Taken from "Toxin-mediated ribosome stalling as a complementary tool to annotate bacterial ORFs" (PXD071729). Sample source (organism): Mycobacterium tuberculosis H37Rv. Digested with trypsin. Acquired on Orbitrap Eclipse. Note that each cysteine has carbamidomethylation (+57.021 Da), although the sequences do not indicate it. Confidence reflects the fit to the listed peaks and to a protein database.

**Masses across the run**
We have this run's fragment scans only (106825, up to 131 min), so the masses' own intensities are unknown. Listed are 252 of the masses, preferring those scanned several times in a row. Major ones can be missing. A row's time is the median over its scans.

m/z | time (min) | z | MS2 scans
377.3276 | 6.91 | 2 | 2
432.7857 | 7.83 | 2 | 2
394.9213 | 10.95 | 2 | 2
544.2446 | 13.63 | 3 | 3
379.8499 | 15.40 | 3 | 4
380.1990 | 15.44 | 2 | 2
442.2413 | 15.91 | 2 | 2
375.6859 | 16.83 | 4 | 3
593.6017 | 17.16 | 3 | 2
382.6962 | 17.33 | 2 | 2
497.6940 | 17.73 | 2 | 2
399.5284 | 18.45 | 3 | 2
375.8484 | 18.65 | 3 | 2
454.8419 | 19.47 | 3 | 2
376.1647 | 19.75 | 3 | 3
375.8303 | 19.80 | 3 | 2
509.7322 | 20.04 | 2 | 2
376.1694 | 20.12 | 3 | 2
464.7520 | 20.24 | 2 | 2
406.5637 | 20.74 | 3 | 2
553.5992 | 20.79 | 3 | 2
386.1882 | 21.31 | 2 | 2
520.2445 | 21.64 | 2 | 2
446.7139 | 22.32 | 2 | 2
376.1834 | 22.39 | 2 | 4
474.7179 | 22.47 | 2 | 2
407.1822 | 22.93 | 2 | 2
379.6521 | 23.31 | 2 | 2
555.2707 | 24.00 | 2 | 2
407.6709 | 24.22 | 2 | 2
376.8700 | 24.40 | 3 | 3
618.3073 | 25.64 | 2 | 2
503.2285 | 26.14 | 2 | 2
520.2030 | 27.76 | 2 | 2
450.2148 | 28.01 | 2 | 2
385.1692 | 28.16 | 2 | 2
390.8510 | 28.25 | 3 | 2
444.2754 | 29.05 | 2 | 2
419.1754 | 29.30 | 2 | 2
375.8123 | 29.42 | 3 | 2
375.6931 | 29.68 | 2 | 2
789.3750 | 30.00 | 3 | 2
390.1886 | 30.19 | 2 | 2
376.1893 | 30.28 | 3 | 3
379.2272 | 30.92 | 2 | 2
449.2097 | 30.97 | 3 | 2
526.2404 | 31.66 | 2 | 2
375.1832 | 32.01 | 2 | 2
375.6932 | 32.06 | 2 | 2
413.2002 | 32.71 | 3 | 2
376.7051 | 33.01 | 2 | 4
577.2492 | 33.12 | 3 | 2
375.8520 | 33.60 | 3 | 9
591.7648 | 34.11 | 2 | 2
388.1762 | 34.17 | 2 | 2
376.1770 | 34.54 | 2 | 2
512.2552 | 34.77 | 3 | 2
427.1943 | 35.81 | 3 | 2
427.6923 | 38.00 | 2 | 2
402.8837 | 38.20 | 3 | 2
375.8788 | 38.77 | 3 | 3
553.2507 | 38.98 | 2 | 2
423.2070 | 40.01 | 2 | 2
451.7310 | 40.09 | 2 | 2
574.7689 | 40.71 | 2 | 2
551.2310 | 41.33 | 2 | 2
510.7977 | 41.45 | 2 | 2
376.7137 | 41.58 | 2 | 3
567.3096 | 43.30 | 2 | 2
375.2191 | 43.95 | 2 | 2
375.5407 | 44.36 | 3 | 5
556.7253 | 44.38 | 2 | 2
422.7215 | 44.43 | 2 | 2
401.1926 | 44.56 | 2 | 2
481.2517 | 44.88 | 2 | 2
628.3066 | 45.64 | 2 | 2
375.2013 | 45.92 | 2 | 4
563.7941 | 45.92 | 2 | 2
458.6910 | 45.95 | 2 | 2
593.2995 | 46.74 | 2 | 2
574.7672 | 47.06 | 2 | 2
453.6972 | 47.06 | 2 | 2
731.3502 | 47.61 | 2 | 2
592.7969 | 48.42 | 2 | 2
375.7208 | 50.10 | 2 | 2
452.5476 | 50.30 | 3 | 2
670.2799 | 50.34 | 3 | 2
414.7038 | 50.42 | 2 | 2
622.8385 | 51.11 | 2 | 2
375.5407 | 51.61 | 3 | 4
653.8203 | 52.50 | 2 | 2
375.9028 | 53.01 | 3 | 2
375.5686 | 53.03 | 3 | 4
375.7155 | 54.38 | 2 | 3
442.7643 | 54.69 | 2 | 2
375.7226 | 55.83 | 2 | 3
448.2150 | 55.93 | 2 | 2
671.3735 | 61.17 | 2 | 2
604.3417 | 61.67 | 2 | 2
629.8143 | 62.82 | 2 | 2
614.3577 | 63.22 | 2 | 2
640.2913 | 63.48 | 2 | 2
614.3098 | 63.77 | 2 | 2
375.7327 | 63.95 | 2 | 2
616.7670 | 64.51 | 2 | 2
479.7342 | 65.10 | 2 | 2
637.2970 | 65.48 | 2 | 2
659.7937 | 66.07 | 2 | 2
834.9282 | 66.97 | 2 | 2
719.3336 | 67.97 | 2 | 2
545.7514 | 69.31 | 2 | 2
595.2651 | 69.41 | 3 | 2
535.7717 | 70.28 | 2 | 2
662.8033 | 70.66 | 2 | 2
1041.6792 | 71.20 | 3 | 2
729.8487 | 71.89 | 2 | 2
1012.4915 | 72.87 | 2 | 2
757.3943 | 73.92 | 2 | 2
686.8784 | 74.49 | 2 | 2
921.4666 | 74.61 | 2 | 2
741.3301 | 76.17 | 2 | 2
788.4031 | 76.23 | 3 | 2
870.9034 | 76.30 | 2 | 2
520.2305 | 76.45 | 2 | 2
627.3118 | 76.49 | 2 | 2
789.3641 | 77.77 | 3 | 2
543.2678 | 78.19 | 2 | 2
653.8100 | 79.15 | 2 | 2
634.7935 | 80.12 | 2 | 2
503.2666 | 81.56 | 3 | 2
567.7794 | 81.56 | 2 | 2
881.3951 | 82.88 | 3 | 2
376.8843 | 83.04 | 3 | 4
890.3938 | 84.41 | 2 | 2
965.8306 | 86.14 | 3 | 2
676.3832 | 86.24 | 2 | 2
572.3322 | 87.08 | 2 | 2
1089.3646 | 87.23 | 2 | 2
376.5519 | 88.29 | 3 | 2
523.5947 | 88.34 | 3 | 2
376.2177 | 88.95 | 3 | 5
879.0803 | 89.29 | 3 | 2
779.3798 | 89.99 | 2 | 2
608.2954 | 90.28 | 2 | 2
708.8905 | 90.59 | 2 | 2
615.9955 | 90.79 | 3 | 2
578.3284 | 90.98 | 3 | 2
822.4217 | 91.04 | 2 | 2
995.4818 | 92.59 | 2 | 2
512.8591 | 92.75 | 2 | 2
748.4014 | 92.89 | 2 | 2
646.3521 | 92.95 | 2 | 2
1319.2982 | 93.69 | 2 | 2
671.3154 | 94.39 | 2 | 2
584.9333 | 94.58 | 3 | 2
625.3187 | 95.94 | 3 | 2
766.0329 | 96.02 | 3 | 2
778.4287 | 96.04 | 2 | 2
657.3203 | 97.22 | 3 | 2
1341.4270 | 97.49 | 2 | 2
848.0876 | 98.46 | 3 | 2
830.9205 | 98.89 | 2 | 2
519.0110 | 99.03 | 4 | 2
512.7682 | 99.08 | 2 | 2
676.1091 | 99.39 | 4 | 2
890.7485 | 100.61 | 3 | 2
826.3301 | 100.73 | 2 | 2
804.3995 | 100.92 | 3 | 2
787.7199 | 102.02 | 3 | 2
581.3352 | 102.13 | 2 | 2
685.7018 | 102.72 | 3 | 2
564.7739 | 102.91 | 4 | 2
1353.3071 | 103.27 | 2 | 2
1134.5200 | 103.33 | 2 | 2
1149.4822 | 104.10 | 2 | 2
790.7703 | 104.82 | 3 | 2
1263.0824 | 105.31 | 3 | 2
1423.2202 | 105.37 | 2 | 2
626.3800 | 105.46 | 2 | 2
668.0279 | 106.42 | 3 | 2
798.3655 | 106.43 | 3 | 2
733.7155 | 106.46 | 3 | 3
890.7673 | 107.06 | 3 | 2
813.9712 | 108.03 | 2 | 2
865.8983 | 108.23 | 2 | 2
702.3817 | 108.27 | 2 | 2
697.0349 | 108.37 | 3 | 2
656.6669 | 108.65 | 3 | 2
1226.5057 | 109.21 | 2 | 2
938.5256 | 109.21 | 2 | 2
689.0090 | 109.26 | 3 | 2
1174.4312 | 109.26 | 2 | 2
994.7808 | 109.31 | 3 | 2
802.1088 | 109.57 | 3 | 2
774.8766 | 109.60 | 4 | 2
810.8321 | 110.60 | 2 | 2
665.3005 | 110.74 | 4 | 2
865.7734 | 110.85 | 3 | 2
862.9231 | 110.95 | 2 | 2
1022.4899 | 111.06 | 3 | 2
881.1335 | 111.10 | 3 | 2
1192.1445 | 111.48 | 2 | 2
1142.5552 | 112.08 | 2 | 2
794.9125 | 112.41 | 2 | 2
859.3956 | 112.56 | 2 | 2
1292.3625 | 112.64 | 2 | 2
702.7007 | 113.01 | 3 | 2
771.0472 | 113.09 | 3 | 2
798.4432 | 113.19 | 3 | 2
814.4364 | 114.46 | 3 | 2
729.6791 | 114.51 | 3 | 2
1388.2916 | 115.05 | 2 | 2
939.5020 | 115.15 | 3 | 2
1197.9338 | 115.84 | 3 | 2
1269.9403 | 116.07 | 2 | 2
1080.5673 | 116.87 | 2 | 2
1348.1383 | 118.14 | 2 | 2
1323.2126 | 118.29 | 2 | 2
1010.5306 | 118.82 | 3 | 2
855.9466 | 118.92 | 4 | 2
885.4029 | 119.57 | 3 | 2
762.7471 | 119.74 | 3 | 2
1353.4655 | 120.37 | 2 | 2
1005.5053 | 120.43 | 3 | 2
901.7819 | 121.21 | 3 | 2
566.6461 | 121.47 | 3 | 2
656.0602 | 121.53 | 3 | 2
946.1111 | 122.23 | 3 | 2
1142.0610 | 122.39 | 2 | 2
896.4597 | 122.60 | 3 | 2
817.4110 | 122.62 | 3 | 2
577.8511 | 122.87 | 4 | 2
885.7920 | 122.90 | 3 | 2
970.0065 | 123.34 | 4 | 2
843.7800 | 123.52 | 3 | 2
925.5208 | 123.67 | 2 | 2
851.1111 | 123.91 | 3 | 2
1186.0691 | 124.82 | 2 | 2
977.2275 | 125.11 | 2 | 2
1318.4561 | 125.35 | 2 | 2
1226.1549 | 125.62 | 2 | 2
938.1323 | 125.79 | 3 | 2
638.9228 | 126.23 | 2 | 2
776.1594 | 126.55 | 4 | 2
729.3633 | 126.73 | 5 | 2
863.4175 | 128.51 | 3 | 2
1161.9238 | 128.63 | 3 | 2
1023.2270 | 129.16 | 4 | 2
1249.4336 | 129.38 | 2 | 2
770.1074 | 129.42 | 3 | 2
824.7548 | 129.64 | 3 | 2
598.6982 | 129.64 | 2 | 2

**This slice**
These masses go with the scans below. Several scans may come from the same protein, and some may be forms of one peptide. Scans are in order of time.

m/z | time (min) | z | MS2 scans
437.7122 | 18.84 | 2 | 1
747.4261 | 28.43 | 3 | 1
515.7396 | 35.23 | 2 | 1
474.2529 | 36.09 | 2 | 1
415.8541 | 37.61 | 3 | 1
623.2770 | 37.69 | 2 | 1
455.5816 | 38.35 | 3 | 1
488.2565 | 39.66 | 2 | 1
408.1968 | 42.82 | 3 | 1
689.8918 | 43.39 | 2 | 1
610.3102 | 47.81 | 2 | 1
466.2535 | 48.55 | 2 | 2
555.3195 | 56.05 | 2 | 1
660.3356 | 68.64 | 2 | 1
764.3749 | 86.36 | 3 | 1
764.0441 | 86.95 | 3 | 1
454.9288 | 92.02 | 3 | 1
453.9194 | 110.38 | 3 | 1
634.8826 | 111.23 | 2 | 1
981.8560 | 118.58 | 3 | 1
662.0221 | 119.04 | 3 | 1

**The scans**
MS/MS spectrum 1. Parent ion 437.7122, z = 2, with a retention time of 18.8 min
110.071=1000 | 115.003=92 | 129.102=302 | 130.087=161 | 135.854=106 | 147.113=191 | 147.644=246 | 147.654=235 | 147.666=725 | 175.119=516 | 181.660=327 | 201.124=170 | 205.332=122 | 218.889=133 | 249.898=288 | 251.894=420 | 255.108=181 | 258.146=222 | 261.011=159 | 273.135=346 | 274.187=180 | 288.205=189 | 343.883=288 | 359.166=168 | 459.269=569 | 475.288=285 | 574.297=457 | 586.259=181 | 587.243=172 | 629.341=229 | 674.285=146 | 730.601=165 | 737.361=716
Suggested sequence: HYDAVNR [0.99]
From: Probable conserved integral membrane alanine and valine and leucine rich protein (Rv2690c, I6Y1H7)
Explained peaks: 175.119: y1 | 459.269: y4 | 574.297: y5 | 737.361: y6 | 586.259: b5 | 273.135: a2 | 110.071: immonium H

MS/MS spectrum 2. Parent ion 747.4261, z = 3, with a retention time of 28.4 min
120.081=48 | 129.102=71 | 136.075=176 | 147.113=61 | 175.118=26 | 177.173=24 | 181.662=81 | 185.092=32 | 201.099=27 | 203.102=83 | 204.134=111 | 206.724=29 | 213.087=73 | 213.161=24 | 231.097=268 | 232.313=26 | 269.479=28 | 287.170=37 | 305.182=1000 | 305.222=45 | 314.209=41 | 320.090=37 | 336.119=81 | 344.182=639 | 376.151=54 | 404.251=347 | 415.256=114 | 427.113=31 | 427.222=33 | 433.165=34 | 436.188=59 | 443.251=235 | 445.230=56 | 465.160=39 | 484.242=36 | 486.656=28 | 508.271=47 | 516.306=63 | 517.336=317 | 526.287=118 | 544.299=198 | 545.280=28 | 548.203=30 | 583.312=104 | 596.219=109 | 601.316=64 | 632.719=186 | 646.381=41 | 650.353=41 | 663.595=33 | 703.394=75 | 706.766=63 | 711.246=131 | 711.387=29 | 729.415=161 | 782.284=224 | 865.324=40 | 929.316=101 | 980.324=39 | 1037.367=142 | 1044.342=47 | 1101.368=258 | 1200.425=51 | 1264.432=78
Suggested sequence: no peptide assigned

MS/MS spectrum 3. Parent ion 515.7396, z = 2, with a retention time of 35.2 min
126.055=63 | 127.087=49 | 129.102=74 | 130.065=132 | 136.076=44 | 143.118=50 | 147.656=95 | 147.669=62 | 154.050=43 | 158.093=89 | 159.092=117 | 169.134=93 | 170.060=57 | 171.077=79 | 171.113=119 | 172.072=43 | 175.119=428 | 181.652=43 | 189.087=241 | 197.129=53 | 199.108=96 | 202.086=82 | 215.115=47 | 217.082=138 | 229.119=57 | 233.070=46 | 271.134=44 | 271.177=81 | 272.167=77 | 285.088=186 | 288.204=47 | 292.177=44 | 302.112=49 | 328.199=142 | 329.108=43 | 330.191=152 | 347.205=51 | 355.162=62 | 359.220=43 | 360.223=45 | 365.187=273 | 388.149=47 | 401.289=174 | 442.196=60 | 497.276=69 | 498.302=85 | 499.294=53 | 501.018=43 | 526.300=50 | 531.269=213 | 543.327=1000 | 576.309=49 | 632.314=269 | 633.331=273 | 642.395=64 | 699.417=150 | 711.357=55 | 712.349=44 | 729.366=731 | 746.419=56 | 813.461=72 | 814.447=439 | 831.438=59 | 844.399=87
Suggested sequence: WDPTNGQGR [0.99]
From: Replicative DNA helicase DnaB (dnaB, P9WMR3)
Explained peaks: 175.119: y1 | 531.269: y5 | 632.314: y6 | 729.366: y7 | 365.187: y7²⁺ | 844.399: y8 | 302.112: b2 | 158.093: y1-NH3 | 215.115: y2-NH3 | 711.357: y7-H2O | 712.349: y7-NH3 | 159.092: immonium W

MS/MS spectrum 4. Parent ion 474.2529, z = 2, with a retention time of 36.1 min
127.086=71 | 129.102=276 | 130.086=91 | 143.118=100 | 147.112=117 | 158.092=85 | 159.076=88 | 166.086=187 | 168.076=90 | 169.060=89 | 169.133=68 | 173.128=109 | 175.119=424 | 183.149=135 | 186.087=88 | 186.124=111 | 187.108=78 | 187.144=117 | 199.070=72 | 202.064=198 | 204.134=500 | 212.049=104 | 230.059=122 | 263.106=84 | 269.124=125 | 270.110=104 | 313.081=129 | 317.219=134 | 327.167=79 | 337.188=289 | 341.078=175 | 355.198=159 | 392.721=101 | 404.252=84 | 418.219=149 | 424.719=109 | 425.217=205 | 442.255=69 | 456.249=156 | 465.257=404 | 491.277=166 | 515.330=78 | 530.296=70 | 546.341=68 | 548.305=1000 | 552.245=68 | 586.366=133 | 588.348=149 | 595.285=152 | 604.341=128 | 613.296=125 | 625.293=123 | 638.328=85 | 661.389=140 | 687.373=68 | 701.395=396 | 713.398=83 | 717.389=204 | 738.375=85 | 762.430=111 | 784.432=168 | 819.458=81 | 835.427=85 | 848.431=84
Suggested sequence: VM(+15.99)DAQIVR [0.90]
From: Probable exodeoxyribonuclease III protein XthA (Exonuclease III) (EXO III) (AP endonuclease VI) (xthA, P96273)
Explained peaks: 175.119: y1 | 515.330: y4 | 586.366: y5 | 701.395: y6 | 848.431: y7 | 424.719: y7²⁺ | 158.092: y1-NH3 | 784.432: y7-CH4SO | 392.721: y7-CH4SO²⁺ | 442.255: p-CH4SO²⁺
Probable second peptide in the scan: QGTIGSSIGK (2+, m/z 474.26): 147.112: y1 | 186.087: b2 | 204.134: y2 | 317.219: y3 | 404.252: y4 | 548.305: y6 | 661.389: y7 | 819.458: y9

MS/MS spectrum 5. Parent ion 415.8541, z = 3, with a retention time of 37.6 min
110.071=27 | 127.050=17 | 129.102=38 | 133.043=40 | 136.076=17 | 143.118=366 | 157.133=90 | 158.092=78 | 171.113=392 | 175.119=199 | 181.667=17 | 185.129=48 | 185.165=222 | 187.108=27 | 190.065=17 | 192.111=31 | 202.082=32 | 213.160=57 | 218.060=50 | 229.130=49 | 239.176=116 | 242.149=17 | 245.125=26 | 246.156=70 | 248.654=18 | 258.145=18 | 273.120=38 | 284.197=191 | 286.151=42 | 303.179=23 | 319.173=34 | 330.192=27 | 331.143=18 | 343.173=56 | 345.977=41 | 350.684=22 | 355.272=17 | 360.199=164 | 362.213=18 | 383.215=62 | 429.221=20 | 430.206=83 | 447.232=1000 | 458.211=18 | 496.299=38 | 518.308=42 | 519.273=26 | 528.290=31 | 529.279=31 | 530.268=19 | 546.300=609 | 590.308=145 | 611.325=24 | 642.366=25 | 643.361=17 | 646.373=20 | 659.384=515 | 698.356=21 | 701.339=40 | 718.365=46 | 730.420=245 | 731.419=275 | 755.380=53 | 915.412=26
Suggested sequence: CGICGSDLHAR [0.90]
From: Possible dehydrogenase (Rv3726, O69693)
Explained peaks: 175.119: y1 | 246.156: y2 | 383.215: y3 | 192.111: y3²⁺ | 496.299: y4 | 248.654: y4²⁺ | 611.325: y5 | 698.356: y6 | 755.380: y7 | 915.412: y8 | 458.211: y8²⁺ | 218.060: b2 | 331.143: b3 | 158.092: y1-NH3 | 229.130: y2-NH3 | 133.043: a1 | 190.065: a2 | 110.071: immonium H

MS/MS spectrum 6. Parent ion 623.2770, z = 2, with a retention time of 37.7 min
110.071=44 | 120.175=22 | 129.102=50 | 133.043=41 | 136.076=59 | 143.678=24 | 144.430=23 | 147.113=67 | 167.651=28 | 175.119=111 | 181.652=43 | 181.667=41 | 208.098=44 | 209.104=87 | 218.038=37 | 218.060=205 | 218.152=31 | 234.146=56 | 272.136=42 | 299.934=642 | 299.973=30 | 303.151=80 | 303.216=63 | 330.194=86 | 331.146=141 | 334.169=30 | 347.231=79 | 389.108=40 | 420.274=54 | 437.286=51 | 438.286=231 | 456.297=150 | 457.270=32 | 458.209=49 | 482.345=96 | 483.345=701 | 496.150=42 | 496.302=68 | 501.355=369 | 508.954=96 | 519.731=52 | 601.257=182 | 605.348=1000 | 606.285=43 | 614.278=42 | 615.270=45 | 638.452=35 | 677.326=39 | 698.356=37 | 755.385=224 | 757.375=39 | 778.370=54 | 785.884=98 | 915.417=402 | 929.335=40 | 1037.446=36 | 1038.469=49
Same neutral mass as scan 5, at another charge and at about the same time. The peaks in common include that scan's b2, b3, y1, y4, y6, y7, y8 and y8²⁺.
Suggested sequence: CGICGSDLHAR [0.99]
From: Possible dehydrogenase (Rv3726, O69693)
Explained peaks: 175.119: y1 | 496.302: y4 | 698.356: y6 | 755.385: y7 | 915.417: y8 | 458.209: y8²⁺ | 218.060: b2 | 331.146: b3 | 133.043: a1 | 303.151: a3 | 614.278: p-H2O²⁺ | 110.071: immonium H

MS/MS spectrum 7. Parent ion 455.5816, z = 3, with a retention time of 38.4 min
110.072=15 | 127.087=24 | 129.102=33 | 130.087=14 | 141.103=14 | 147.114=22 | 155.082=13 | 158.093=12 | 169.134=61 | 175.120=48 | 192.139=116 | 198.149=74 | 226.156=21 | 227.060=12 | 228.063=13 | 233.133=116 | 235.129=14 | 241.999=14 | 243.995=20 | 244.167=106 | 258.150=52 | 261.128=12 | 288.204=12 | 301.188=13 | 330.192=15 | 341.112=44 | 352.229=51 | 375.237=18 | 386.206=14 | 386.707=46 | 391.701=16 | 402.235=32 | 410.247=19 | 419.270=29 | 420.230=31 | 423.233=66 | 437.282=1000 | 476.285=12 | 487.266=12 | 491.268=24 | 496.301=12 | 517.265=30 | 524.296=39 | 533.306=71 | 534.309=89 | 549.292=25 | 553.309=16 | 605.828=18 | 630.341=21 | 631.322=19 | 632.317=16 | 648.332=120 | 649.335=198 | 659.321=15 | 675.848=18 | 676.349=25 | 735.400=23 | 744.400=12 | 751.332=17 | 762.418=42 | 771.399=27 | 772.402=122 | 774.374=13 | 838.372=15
Suggested sequence: GPVRNPNLDSAPK [0.90]
From: Replicative DNA helicase DnaB (dnaB, P9WMR3)
Explained peaks: 147.114: y1 | 244.167: y2 | 402.235: y4 | 517.265: y5 | 630.341: y6 | 744.400: y7 | 605.828: y11²⁺ | 155.082: b2 | 410.247: b4 | 524.296: b5 | 735.400: b7 | 129.102: y1-H2O | 130.087: y1-NH3 | 127.087: a2 | 226.156: a3 | 496.301: a5
Probable second peptide in the scan: M(+15.99)IDGTSLR (2+, m/z 454.73): 175.120: y1 | 261.128: b2 | 288.204: y2 | 375.237: y3 | 476.285: y4 | 533.306: y5 | 648.332: y6

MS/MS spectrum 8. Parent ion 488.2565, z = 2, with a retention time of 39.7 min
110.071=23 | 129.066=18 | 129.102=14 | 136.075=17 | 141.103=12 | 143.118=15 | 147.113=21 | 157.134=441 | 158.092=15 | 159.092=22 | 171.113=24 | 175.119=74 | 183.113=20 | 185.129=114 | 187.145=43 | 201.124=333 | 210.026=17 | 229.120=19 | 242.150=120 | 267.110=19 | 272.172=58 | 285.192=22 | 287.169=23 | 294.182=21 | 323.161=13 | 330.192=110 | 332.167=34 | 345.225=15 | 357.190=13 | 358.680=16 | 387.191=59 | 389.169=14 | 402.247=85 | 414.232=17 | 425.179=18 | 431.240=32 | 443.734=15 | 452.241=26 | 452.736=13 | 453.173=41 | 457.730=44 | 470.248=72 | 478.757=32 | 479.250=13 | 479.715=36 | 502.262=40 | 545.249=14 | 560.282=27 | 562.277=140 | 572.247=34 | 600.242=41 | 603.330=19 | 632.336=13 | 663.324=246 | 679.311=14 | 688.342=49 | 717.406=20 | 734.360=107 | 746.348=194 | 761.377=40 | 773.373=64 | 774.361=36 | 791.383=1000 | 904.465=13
Suggested sequence: ALGATCGGIR [0.99]
From: Probable exodeoxyribonuclease III protein XthA (Exonuclease III) (EXO III) (AP endonuclease VI) (xthA, P96273)
Explained peaks: 175.119: y1 | 345.225: y3 | 402.247: y4 | 562.277: y5 | 663.324: y6 | 332.167: y6²⁺ | 734.360: y7 | 791.383: y8 | 904.465: y9 | 452.736: y9²⁺ | 185.129: b2 | 242.150: b3 | 414.232: b5 | 158.092: y1-NH3 | 545.249: y5-NH3 | 323.161: y6-H2O²⁺ | 358.680: y7-H2O²⁺ | 773.373: y8-H2O | 774.361: y8-NH3 | 387.191: y8-H2O²⁺ | 443.734: y9-H2O²⁺ | 157.134: a2 | 479.250: p-H2O²⁺ | 129.066: internal GA | 143.118: internal LG-CO | 171.113: internal LG

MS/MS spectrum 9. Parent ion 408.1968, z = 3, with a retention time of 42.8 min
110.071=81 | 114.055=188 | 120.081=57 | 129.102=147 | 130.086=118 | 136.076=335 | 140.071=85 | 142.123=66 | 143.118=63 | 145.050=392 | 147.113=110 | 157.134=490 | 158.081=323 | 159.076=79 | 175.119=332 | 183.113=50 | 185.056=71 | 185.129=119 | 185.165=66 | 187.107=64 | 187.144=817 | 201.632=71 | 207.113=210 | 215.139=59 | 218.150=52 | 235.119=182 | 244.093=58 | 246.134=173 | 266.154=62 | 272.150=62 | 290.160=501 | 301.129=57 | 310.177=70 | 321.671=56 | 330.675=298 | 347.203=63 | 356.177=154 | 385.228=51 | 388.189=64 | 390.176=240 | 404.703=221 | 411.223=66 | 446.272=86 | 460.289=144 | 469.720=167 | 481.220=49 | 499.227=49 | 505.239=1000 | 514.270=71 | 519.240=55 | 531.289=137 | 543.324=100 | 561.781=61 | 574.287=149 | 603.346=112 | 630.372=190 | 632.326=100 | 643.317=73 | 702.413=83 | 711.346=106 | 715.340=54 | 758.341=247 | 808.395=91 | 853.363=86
Suggested sequence: ALDDPHYTYK [0.99]
From: Probable exodeoxyribonuclease III protein XthA (Exonuclease III) (EXO III) (AP endonuclease VI) (xthA, P96273)
Explained peaks: 147.113: y1 | 310.177: y2 | 411.223: y3 | 574.287: y4 | 711.346: y5 | 356.177: y5²⁺ | 808.395: y6 | 404.703: y6²⁺ | 185.129: b2 | 129.102: y1-H2O | 130.086: y1-NH3 | 157.134: a2 | 499.227: internal PHYT | 110.071: immonium H | 136.076: immonium Y

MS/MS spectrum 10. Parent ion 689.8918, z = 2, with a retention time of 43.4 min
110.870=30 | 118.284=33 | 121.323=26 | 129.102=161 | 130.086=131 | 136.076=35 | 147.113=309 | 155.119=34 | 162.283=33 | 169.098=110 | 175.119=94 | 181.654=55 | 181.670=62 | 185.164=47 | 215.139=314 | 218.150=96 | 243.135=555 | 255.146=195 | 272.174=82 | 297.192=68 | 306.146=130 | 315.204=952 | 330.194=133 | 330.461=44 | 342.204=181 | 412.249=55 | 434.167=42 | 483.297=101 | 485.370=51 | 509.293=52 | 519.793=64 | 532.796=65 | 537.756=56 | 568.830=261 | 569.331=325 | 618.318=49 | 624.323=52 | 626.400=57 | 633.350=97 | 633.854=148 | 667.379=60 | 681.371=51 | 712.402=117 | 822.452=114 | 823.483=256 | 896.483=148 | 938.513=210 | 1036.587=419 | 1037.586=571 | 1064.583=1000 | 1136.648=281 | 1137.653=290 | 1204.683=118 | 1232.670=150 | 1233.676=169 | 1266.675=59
Suggested sequence: LEVVDRPSPAPAK [0.99]
From: Possible dehydrogenase (Rv3726, O69693)
Explained peaks: 147.113: y1 | 218.150: y2 | 315.204: y3 | 483.297: y5 | 667.379: y7 | 823.483: y8 | 412.249: y8²⁺ | 938.513: y9 | 1037.586: y10 | 1136.648: y11 | 568.830: y11²⁺ | 633.350: y12²⁺ | 243.135: b2 | 342.204: b3 | 712.402: b6 | 896.483: b8 | 1064.583: b10 | 532.796: b10²⁺ | 1232.670: b12 | 129.102: y1-H2O | 130.086: y1-NH3 | 297.192: y3-H2O | 215.139: a2 | 1036.587: a10 | 1204.683: a12 | 681.371: p-NH3²⁺ | 169.098: internal PA | 569.331: y11²⁺ iso1 | 633.854: y12²⁺ iso1 | 1137.653: y11 iso1 | 1233.676: b12 iso1

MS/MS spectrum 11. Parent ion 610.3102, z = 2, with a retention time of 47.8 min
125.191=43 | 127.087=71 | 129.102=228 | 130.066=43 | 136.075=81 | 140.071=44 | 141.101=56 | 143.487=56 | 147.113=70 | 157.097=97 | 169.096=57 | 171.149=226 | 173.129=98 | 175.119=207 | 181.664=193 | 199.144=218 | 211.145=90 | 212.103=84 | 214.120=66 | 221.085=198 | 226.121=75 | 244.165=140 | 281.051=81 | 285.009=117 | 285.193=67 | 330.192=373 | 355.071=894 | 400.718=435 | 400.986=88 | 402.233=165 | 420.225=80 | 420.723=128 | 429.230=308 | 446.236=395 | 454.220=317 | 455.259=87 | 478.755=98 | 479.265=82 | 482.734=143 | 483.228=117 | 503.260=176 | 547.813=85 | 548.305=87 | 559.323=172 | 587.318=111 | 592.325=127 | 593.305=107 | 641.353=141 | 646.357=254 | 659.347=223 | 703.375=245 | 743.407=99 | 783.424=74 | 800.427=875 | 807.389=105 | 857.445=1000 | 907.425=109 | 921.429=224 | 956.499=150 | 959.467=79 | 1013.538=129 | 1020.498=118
Suggested sequence: not identified

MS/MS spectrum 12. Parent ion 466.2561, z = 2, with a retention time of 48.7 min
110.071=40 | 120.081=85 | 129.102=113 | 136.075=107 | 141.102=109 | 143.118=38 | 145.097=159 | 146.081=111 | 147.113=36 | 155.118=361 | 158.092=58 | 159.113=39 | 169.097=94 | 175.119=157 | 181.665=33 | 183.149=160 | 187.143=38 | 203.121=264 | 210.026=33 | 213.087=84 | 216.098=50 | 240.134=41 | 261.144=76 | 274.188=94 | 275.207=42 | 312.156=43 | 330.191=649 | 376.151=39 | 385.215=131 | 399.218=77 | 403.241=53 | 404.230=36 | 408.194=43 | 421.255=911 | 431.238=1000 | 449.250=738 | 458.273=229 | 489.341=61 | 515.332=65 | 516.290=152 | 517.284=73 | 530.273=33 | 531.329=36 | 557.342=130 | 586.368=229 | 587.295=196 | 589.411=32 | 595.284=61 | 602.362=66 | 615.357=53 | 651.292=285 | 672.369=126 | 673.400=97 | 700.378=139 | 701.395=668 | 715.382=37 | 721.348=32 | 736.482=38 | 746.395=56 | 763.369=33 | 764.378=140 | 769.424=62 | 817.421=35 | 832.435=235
Compared with scan 4, this peptide measures about 15.99 Da lighter. Shared peaks include scan 4's y1, y4, y5 and y6. Moved by the same mass: scan 4's y7 to 832.435.
Suggested sequence: VMDAQIVR [0.99]
From: Probable exodeoxyribonuclease III protein XthA (Exonuclease III) (EXO III) (AP endonuclease VI) (xthA, P96273)
Explained peaks: 175.119: y1 | 274.188: y2 | 515.332: y4 | 586.368: y5 | 701.395: y6 | 832.435: y7 | 158.092: y1-NH3 | 203.121: a2
Probable second peptide in the scan: YPDVPVSR (2+, m/z 466.75): 376.151: b3 | 458.273: y4 | 557.342: y5 | 672.369: y6 | 769.424: y7

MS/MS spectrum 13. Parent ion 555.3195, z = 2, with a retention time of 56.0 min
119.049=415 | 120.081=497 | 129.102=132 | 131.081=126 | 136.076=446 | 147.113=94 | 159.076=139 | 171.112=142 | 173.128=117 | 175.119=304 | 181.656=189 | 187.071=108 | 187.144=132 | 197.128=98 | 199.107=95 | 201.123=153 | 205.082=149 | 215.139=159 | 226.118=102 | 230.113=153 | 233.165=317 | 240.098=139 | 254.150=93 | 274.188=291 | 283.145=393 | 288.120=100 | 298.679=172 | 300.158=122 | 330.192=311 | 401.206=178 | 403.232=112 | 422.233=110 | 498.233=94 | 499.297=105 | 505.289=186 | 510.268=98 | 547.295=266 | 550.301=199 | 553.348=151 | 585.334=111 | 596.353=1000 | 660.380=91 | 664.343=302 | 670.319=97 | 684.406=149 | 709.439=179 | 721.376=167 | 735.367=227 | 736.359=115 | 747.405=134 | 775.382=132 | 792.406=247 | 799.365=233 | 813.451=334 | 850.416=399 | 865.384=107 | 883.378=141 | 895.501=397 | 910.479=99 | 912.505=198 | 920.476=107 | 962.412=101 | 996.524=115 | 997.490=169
Suggested sequence: LTGELPPGAVR [0.99]
From: ABC transporter ATP-binding/permease protein Rv1747 (Rv1747, O65934)
Explained peaks: 175.119: y1 | 274.188: y2 | 499.297: y5 | 596.353: y6 | 298.679: y6²⁺ | 709.439: y7 | 895.501: y9 | 215.139: b2 | 401.206: b4 | 197.128: b2-H2O | 254.150: b3-H2O | 747.405: b8-H2O | 187.144: a2 | 226.118: internal PGA | 288.120: internal TGE | 300.158: internal GEL
Probable second peptide in the scan: SAQTQVEQQNFEVR (3+, m/z 555.27): 159.076: b2 | 403.232: y3 | 550.301: y4 | 664.343: y5 | 792.406: y6

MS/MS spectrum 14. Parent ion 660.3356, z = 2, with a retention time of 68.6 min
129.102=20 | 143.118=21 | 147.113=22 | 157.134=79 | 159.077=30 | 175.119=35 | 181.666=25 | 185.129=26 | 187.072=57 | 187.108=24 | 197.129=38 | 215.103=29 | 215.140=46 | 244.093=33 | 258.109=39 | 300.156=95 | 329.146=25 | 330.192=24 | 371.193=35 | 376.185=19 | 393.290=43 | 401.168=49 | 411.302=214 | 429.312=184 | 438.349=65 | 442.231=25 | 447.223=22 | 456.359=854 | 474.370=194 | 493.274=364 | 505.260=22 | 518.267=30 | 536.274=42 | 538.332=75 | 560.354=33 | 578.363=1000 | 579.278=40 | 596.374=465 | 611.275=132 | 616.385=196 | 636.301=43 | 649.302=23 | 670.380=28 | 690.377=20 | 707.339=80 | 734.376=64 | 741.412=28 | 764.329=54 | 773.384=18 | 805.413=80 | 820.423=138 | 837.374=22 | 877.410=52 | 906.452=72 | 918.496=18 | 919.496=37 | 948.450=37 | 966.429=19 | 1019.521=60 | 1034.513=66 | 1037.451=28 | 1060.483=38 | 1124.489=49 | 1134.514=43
Suggested sequence: ADVDVLAMQETK [0.90]
From: Probable exodeoxyribonuclease III protein XthA (Exonuclease III) (EXO III) (AP endonuclease VI) (xthA, P96273)
Explained peaks: 147.113: y1 | 505.260: y4 | 636.301: y5 | 707.339: y6 | 820.423: y7 | 919.496: y8 | 1034.513: y9 | 187.072: b2 | 401.168: b4 | 129.102: y1-H2O | 159.077: a2

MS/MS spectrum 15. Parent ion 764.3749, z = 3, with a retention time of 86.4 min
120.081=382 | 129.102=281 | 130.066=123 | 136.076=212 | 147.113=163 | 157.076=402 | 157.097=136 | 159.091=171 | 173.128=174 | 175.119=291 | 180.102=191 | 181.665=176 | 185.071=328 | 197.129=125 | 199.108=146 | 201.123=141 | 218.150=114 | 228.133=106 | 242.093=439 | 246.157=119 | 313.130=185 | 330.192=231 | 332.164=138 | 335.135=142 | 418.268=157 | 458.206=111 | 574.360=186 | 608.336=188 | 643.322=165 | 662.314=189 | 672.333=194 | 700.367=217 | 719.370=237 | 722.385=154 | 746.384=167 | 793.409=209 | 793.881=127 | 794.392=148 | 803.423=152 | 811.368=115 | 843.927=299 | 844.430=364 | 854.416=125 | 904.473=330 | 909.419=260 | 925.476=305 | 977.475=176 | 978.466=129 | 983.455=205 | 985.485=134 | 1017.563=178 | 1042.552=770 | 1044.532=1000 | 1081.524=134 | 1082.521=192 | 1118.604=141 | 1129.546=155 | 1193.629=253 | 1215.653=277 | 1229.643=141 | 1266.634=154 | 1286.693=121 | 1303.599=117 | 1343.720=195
Suggested sequence: VGFDGQPSWSGKPEVAATTEAR via the M+1 peak [0.90]
From: Probable exodeoxyribonuclease III protein XthA (Exonuclease III) (EXO III) (AP endonuclease VI) (xthA, P96273)
Explained peaks: 175.119: y1 | 246.157: y2 | 719.370: y7 | 1044.532: y10 | 1229.643: y12 | 843.927: y16²⁺ | 157.097: b2 | 672.333: b13²⁺ | 458.206: b5-H2O | 129.102: a2 | 643.322: internal PSWSGK | 120.081: immonium F | 159.091: immonium W | 844.430: y16²⁺ iso1

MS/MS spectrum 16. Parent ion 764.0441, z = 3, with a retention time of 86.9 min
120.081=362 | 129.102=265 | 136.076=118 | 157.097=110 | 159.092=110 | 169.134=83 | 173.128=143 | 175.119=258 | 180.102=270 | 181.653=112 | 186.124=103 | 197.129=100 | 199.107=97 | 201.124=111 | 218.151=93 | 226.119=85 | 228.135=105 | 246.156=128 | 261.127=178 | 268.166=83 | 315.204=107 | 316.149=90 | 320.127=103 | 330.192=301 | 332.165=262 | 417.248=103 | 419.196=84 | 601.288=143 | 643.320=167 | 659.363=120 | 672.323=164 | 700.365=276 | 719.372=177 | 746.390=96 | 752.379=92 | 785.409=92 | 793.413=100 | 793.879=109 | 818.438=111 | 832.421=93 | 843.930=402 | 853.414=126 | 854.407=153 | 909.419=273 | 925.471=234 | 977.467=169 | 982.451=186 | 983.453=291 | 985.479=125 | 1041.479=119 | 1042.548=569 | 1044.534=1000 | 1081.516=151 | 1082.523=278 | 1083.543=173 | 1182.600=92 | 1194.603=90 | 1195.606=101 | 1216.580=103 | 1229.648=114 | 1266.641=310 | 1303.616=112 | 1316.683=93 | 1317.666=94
Suggested sequence: VGFDGQPSWSGKPEVAATTEAR [0.99]
From: Probable exodeoxyribonuclease III protein XthA (Exonuclease III) (EXO III) (AP endonuclease VI) (xthA, P96273)
Explained peaks: 175.119: y1 | 246.156: y2 | 719.372: y7 | 818.438: y8 | 1044.534: y10 | 1229.648: y12 | 1316.683: y13 | 843.930: y16²⁺ | 157.097: b2 | 419.196: b4 | 672.323: b13²⁺ | 129.102: a2 | 320.127: internal GFD | 643.320: internal PSWSGK | 120.081: immonium F | 159.092: immonium W
Probable second peptide in the scan: LM(+15.99)ALVEYSADEIR (2+, m/z 763.38): 261.127: b2 | 332.165: b3 | 417.248: y3 | 982.451: y8 | 1081.516: y9 | 1194.603: y10

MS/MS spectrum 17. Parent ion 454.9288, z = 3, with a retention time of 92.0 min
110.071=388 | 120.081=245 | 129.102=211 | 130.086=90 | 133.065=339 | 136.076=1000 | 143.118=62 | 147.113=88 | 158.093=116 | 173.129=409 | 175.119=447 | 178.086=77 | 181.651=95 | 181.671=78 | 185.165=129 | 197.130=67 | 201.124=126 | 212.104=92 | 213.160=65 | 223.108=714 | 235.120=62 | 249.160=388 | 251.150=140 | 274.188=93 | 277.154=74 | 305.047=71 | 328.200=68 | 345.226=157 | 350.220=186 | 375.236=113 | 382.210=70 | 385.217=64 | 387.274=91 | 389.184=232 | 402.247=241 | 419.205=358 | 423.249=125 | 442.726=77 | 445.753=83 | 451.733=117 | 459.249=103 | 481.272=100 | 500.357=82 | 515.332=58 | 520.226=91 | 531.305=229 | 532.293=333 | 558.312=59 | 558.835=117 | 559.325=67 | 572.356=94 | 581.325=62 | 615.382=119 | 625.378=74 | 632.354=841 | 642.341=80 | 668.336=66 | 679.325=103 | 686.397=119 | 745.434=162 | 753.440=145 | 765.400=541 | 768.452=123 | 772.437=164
Suggested sequence: TVTVAHQLHLSR via the M+1 peak [0.85]
From: Replicative DNA helicase DnaB (dnaB, P9WMR3)
Explained peaks: 175.119: y1 | 375.236: y3 | 625.378: y5 | 753.440: y6 | 445.753: y7²⁺ | 481.272: y8²⁺ | 581.325: y10²⁺ | 201.124: b2 | 158.093: y1-NH3 | 173.129: a2 | 110.071: immonium H

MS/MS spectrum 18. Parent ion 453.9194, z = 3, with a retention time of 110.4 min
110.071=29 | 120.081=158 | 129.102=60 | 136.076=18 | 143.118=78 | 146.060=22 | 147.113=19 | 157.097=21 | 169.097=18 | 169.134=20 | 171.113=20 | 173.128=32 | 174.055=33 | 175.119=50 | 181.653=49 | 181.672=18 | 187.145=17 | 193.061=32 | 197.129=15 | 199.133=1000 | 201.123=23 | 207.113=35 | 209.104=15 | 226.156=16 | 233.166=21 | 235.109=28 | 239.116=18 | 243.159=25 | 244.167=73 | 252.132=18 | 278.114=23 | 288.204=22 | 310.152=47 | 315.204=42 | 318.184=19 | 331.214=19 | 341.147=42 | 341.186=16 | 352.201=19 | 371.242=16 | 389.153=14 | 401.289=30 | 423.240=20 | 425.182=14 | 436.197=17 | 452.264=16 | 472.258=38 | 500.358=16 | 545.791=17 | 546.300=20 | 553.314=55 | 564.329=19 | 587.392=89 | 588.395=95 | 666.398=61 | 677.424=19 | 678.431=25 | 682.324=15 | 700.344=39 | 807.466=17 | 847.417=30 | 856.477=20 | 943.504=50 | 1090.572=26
Suggested sequence: VGIFSW(+3.99)ITHAPK [0.90]
From: Replicative DNA helicase DnaB (dnaB, P9WMR3)
Explained peaks: 147.113: y1 | 244.167: y2 | 315.204: y3 | 452.264: y4 | 553.314: y5 | 666.398: y6 | 856.477: y7 | 943.504: y8 | 472.258: y8²⁺ | 1090.572: y9 | 545.791: y9²⁺ | 157.097: b2 | 226.156: y2-H2O | 129.102: a2 | 310.152: internal THA | 318.184: internal GIF | 352.201: internal ITH | 423.240: internal ITHA | 425.182: internal FSW(+3.99) | 110.071: immonium H | 120.081: immonium F

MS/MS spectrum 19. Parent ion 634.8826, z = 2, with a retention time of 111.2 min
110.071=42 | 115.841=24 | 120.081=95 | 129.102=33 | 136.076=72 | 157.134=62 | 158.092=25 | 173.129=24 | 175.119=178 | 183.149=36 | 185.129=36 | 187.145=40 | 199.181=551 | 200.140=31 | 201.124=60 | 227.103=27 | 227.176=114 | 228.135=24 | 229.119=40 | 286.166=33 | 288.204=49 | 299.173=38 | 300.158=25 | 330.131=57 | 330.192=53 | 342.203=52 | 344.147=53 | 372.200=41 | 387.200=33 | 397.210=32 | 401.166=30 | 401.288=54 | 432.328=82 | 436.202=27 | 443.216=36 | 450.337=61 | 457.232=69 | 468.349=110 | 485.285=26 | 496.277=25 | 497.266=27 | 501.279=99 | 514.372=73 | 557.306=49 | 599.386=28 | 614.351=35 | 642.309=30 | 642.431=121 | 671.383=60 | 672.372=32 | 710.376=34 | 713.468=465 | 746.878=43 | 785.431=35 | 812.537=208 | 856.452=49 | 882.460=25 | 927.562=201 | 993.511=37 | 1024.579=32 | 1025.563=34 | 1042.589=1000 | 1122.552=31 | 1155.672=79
Suggested sequence: LIDDVAQLLLR [0.99]
From: Replicative DNA helicase DnaB (dnaB, P9WMR3)
Explained peaks: 175.119: y1 | 288.204: y2 | 401.288: y3 | 514.372: y4 | 642.431: y5 | 713.468: y6 | 812.537: y7 | 927.562: y8 | 1042.589: y9 | 1155.672: y10 | 227.176: b2 | 342.203: b3 | 457.232: b4 | 158.092: y1-NH3 | 1024.579: y9-H2O | 1025.563: y9-NH3 | 199.181: a2 | 201.124: internal ID-CO | 229.119: internal ID | 299.173: internal VAQ | 330.131: internal DDV | 344.147: internal IDD | 401.166: internal DDVA | 443.216: internal IDDV

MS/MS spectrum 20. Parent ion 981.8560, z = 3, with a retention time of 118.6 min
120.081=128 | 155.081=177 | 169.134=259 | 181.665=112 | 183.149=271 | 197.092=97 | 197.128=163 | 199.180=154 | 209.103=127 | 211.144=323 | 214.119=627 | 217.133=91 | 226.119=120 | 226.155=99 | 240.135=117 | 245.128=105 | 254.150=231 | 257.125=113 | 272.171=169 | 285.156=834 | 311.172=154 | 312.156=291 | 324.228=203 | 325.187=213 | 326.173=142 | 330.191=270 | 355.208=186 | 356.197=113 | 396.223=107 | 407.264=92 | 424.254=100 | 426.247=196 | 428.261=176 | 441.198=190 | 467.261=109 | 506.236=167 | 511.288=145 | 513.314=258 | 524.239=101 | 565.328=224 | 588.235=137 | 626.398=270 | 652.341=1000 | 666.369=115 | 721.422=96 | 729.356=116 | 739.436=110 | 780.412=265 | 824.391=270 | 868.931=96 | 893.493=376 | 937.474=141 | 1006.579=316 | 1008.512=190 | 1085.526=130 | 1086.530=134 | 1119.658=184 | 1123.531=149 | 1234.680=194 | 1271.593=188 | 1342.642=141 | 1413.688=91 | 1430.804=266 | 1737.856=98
Suggested sequence: VNAAPLITGTVGLPGVAAAFDALGDPEAHAK [0.90]
From: Possible dehydrogenase (Rv3726, O69693)
Explained peaks: 355.208: y3 | 426.247: y4 | 652.341: y6 | 824.391: y8 | 937.474: y9 | 1008.512: y10 | 1123.531: y11 | 868.931: y18²⁺ | 214.119: b2 | 285.156: b3 | 356.197: b4 | 197.092: b2-NH3 | 240.135: internal AAP | 254.150: internal PGV | 257.125: internal NAA | 324.228: internal PLI | 325.187: internal GLPG | 396.223: internal PGVAA | 467.261: internal PGVAAA | 506.236: internal PEAHA | 120.081: immonium F

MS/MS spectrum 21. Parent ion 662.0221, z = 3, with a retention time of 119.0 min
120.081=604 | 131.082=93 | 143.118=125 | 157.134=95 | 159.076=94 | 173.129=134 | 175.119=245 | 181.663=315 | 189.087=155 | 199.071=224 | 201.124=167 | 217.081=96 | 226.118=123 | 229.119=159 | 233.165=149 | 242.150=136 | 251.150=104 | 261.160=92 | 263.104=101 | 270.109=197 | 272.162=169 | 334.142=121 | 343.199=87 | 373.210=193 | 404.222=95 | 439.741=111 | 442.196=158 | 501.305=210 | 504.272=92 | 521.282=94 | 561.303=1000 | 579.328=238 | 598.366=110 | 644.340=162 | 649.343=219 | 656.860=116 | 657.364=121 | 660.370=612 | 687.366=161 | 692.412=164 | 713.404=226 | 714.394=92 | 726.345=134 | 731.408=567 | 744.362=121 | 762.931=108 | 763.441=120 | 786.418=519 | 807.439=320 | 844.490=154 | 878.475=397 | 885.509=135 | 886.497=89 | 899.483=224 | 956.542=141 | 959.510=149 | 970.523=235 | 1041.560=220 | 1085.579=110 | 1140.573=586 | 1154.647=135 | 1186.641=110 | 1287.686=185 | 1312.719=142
Suggested sequence: HLQSILDAFDLAVGTVER [0.99]
From: Possible dehydrogenase (Rv3726, O69693)
Explained peaks: 175.119: y1 | 504.272: y4 | 561.303: y5 | 660.370: y6 | 731.408: y7 | 844.490: y8 | 959.510: y9 | 251.150: b2 | 579.328: b5 | 692.412: b6 | 807.439: b7 | 404.222: b7²⁺ | 878.475: b8 | 439.741: b8²⁺ | 1140.573: b10 | 713.404: y7-H2O | 131.082: internal GT-CO | 159.076: internal GT | 173.129: internal SI-CO | 201.124: internal SI | 229.119: internal LD | 242.150: internal LQ | 263.104: internal FD | 334.142: internal DAF | 120.081: immonium F

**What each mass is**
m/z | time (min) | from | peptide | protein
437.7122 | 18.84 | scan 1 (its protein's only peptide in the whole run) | HYDAVNR | Probable conserved integral membrane alanine and valine and leucine rich protein (I6Y1H7) (rests on one peptide)
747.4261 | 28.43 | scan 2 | unknown | -
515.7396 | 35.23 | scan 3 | WDPTNGQGR | dnaB
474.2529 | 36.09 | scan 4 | VM(+15.99)DAQIVR | xthA
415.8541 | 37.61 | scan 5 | CGICGSDLHAR | Possible dehydrogenase (O69693)
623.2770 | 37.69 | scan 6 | CGICGSDLHAR | Possible dehydrogenase (O69693)
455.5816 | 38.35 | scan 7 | GPVRNPNLDSAPK | dnaB
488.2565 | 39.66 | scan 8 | ALGATCGGIR | xthA
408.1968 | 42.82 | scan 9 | ALDDPHYTYK | xthA
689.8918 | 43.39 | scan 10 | LEVVDRPSPAPAK | Possible dehydrogenase (O69693)
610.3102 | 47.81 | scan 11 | unknown | -
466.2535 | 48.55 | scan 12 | VMDAQIVR | xthA
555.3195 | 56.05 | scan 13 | LTGELPPGAVR | Rv1747
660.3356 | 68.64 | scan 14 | ADVDVLAMQETK | xthA
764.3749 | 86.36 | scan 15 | VGFDGQPSWSGKPEVAATTEAR via the M+1 peak | xthA
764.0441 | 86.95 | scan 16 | VGFDGQPSWSGKPEVAATTEAR | xthA
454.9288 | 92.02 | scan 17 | TVTVAHQLHLSR via the M+1 peak | dnaB
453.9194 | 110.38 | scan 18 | VGIFSW(+3.99)ITHAPK | dnaB
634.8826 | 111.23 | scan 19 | LIDDVAQLLLR | dnaB
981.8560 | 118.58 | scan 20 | VNAAPLITGTVGLPGVAAAFDALGDPEAHAK | Possible dehydrogenase (O69693)
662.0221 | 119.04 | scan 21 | HLQSILDAFDLAVGTVER | Possible dehydrogenase (O69693)

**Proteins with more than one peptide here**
- Scans 3, 7, 17, 18 and 19: 5 peptides of Replicative DNA helicase DnaB (dnaB, P9WMR3). These scans cover residues 629-637, 647-669, 712-724 and 857-868 of its 874 residues.
- Scans 4, 8, 9, 12, 14, 15 and 16: 5 peptides of Probable exodeoxyribonuclease III protein XthA (Exonuclease III) (EXO III) (AP endonuclease VI) (xthA, P96273). These scans cover residues 48-59, 101-132, 143-152 and 263-270 of its 291 residues.
- Scans 5, 6, 10, 20 and 21: 4 peptides of Possible dehydrogenase (Rv3726, O69693). These scans cover residues 11-23, 33-43, 234-251 and 349-379 of its 397 residues.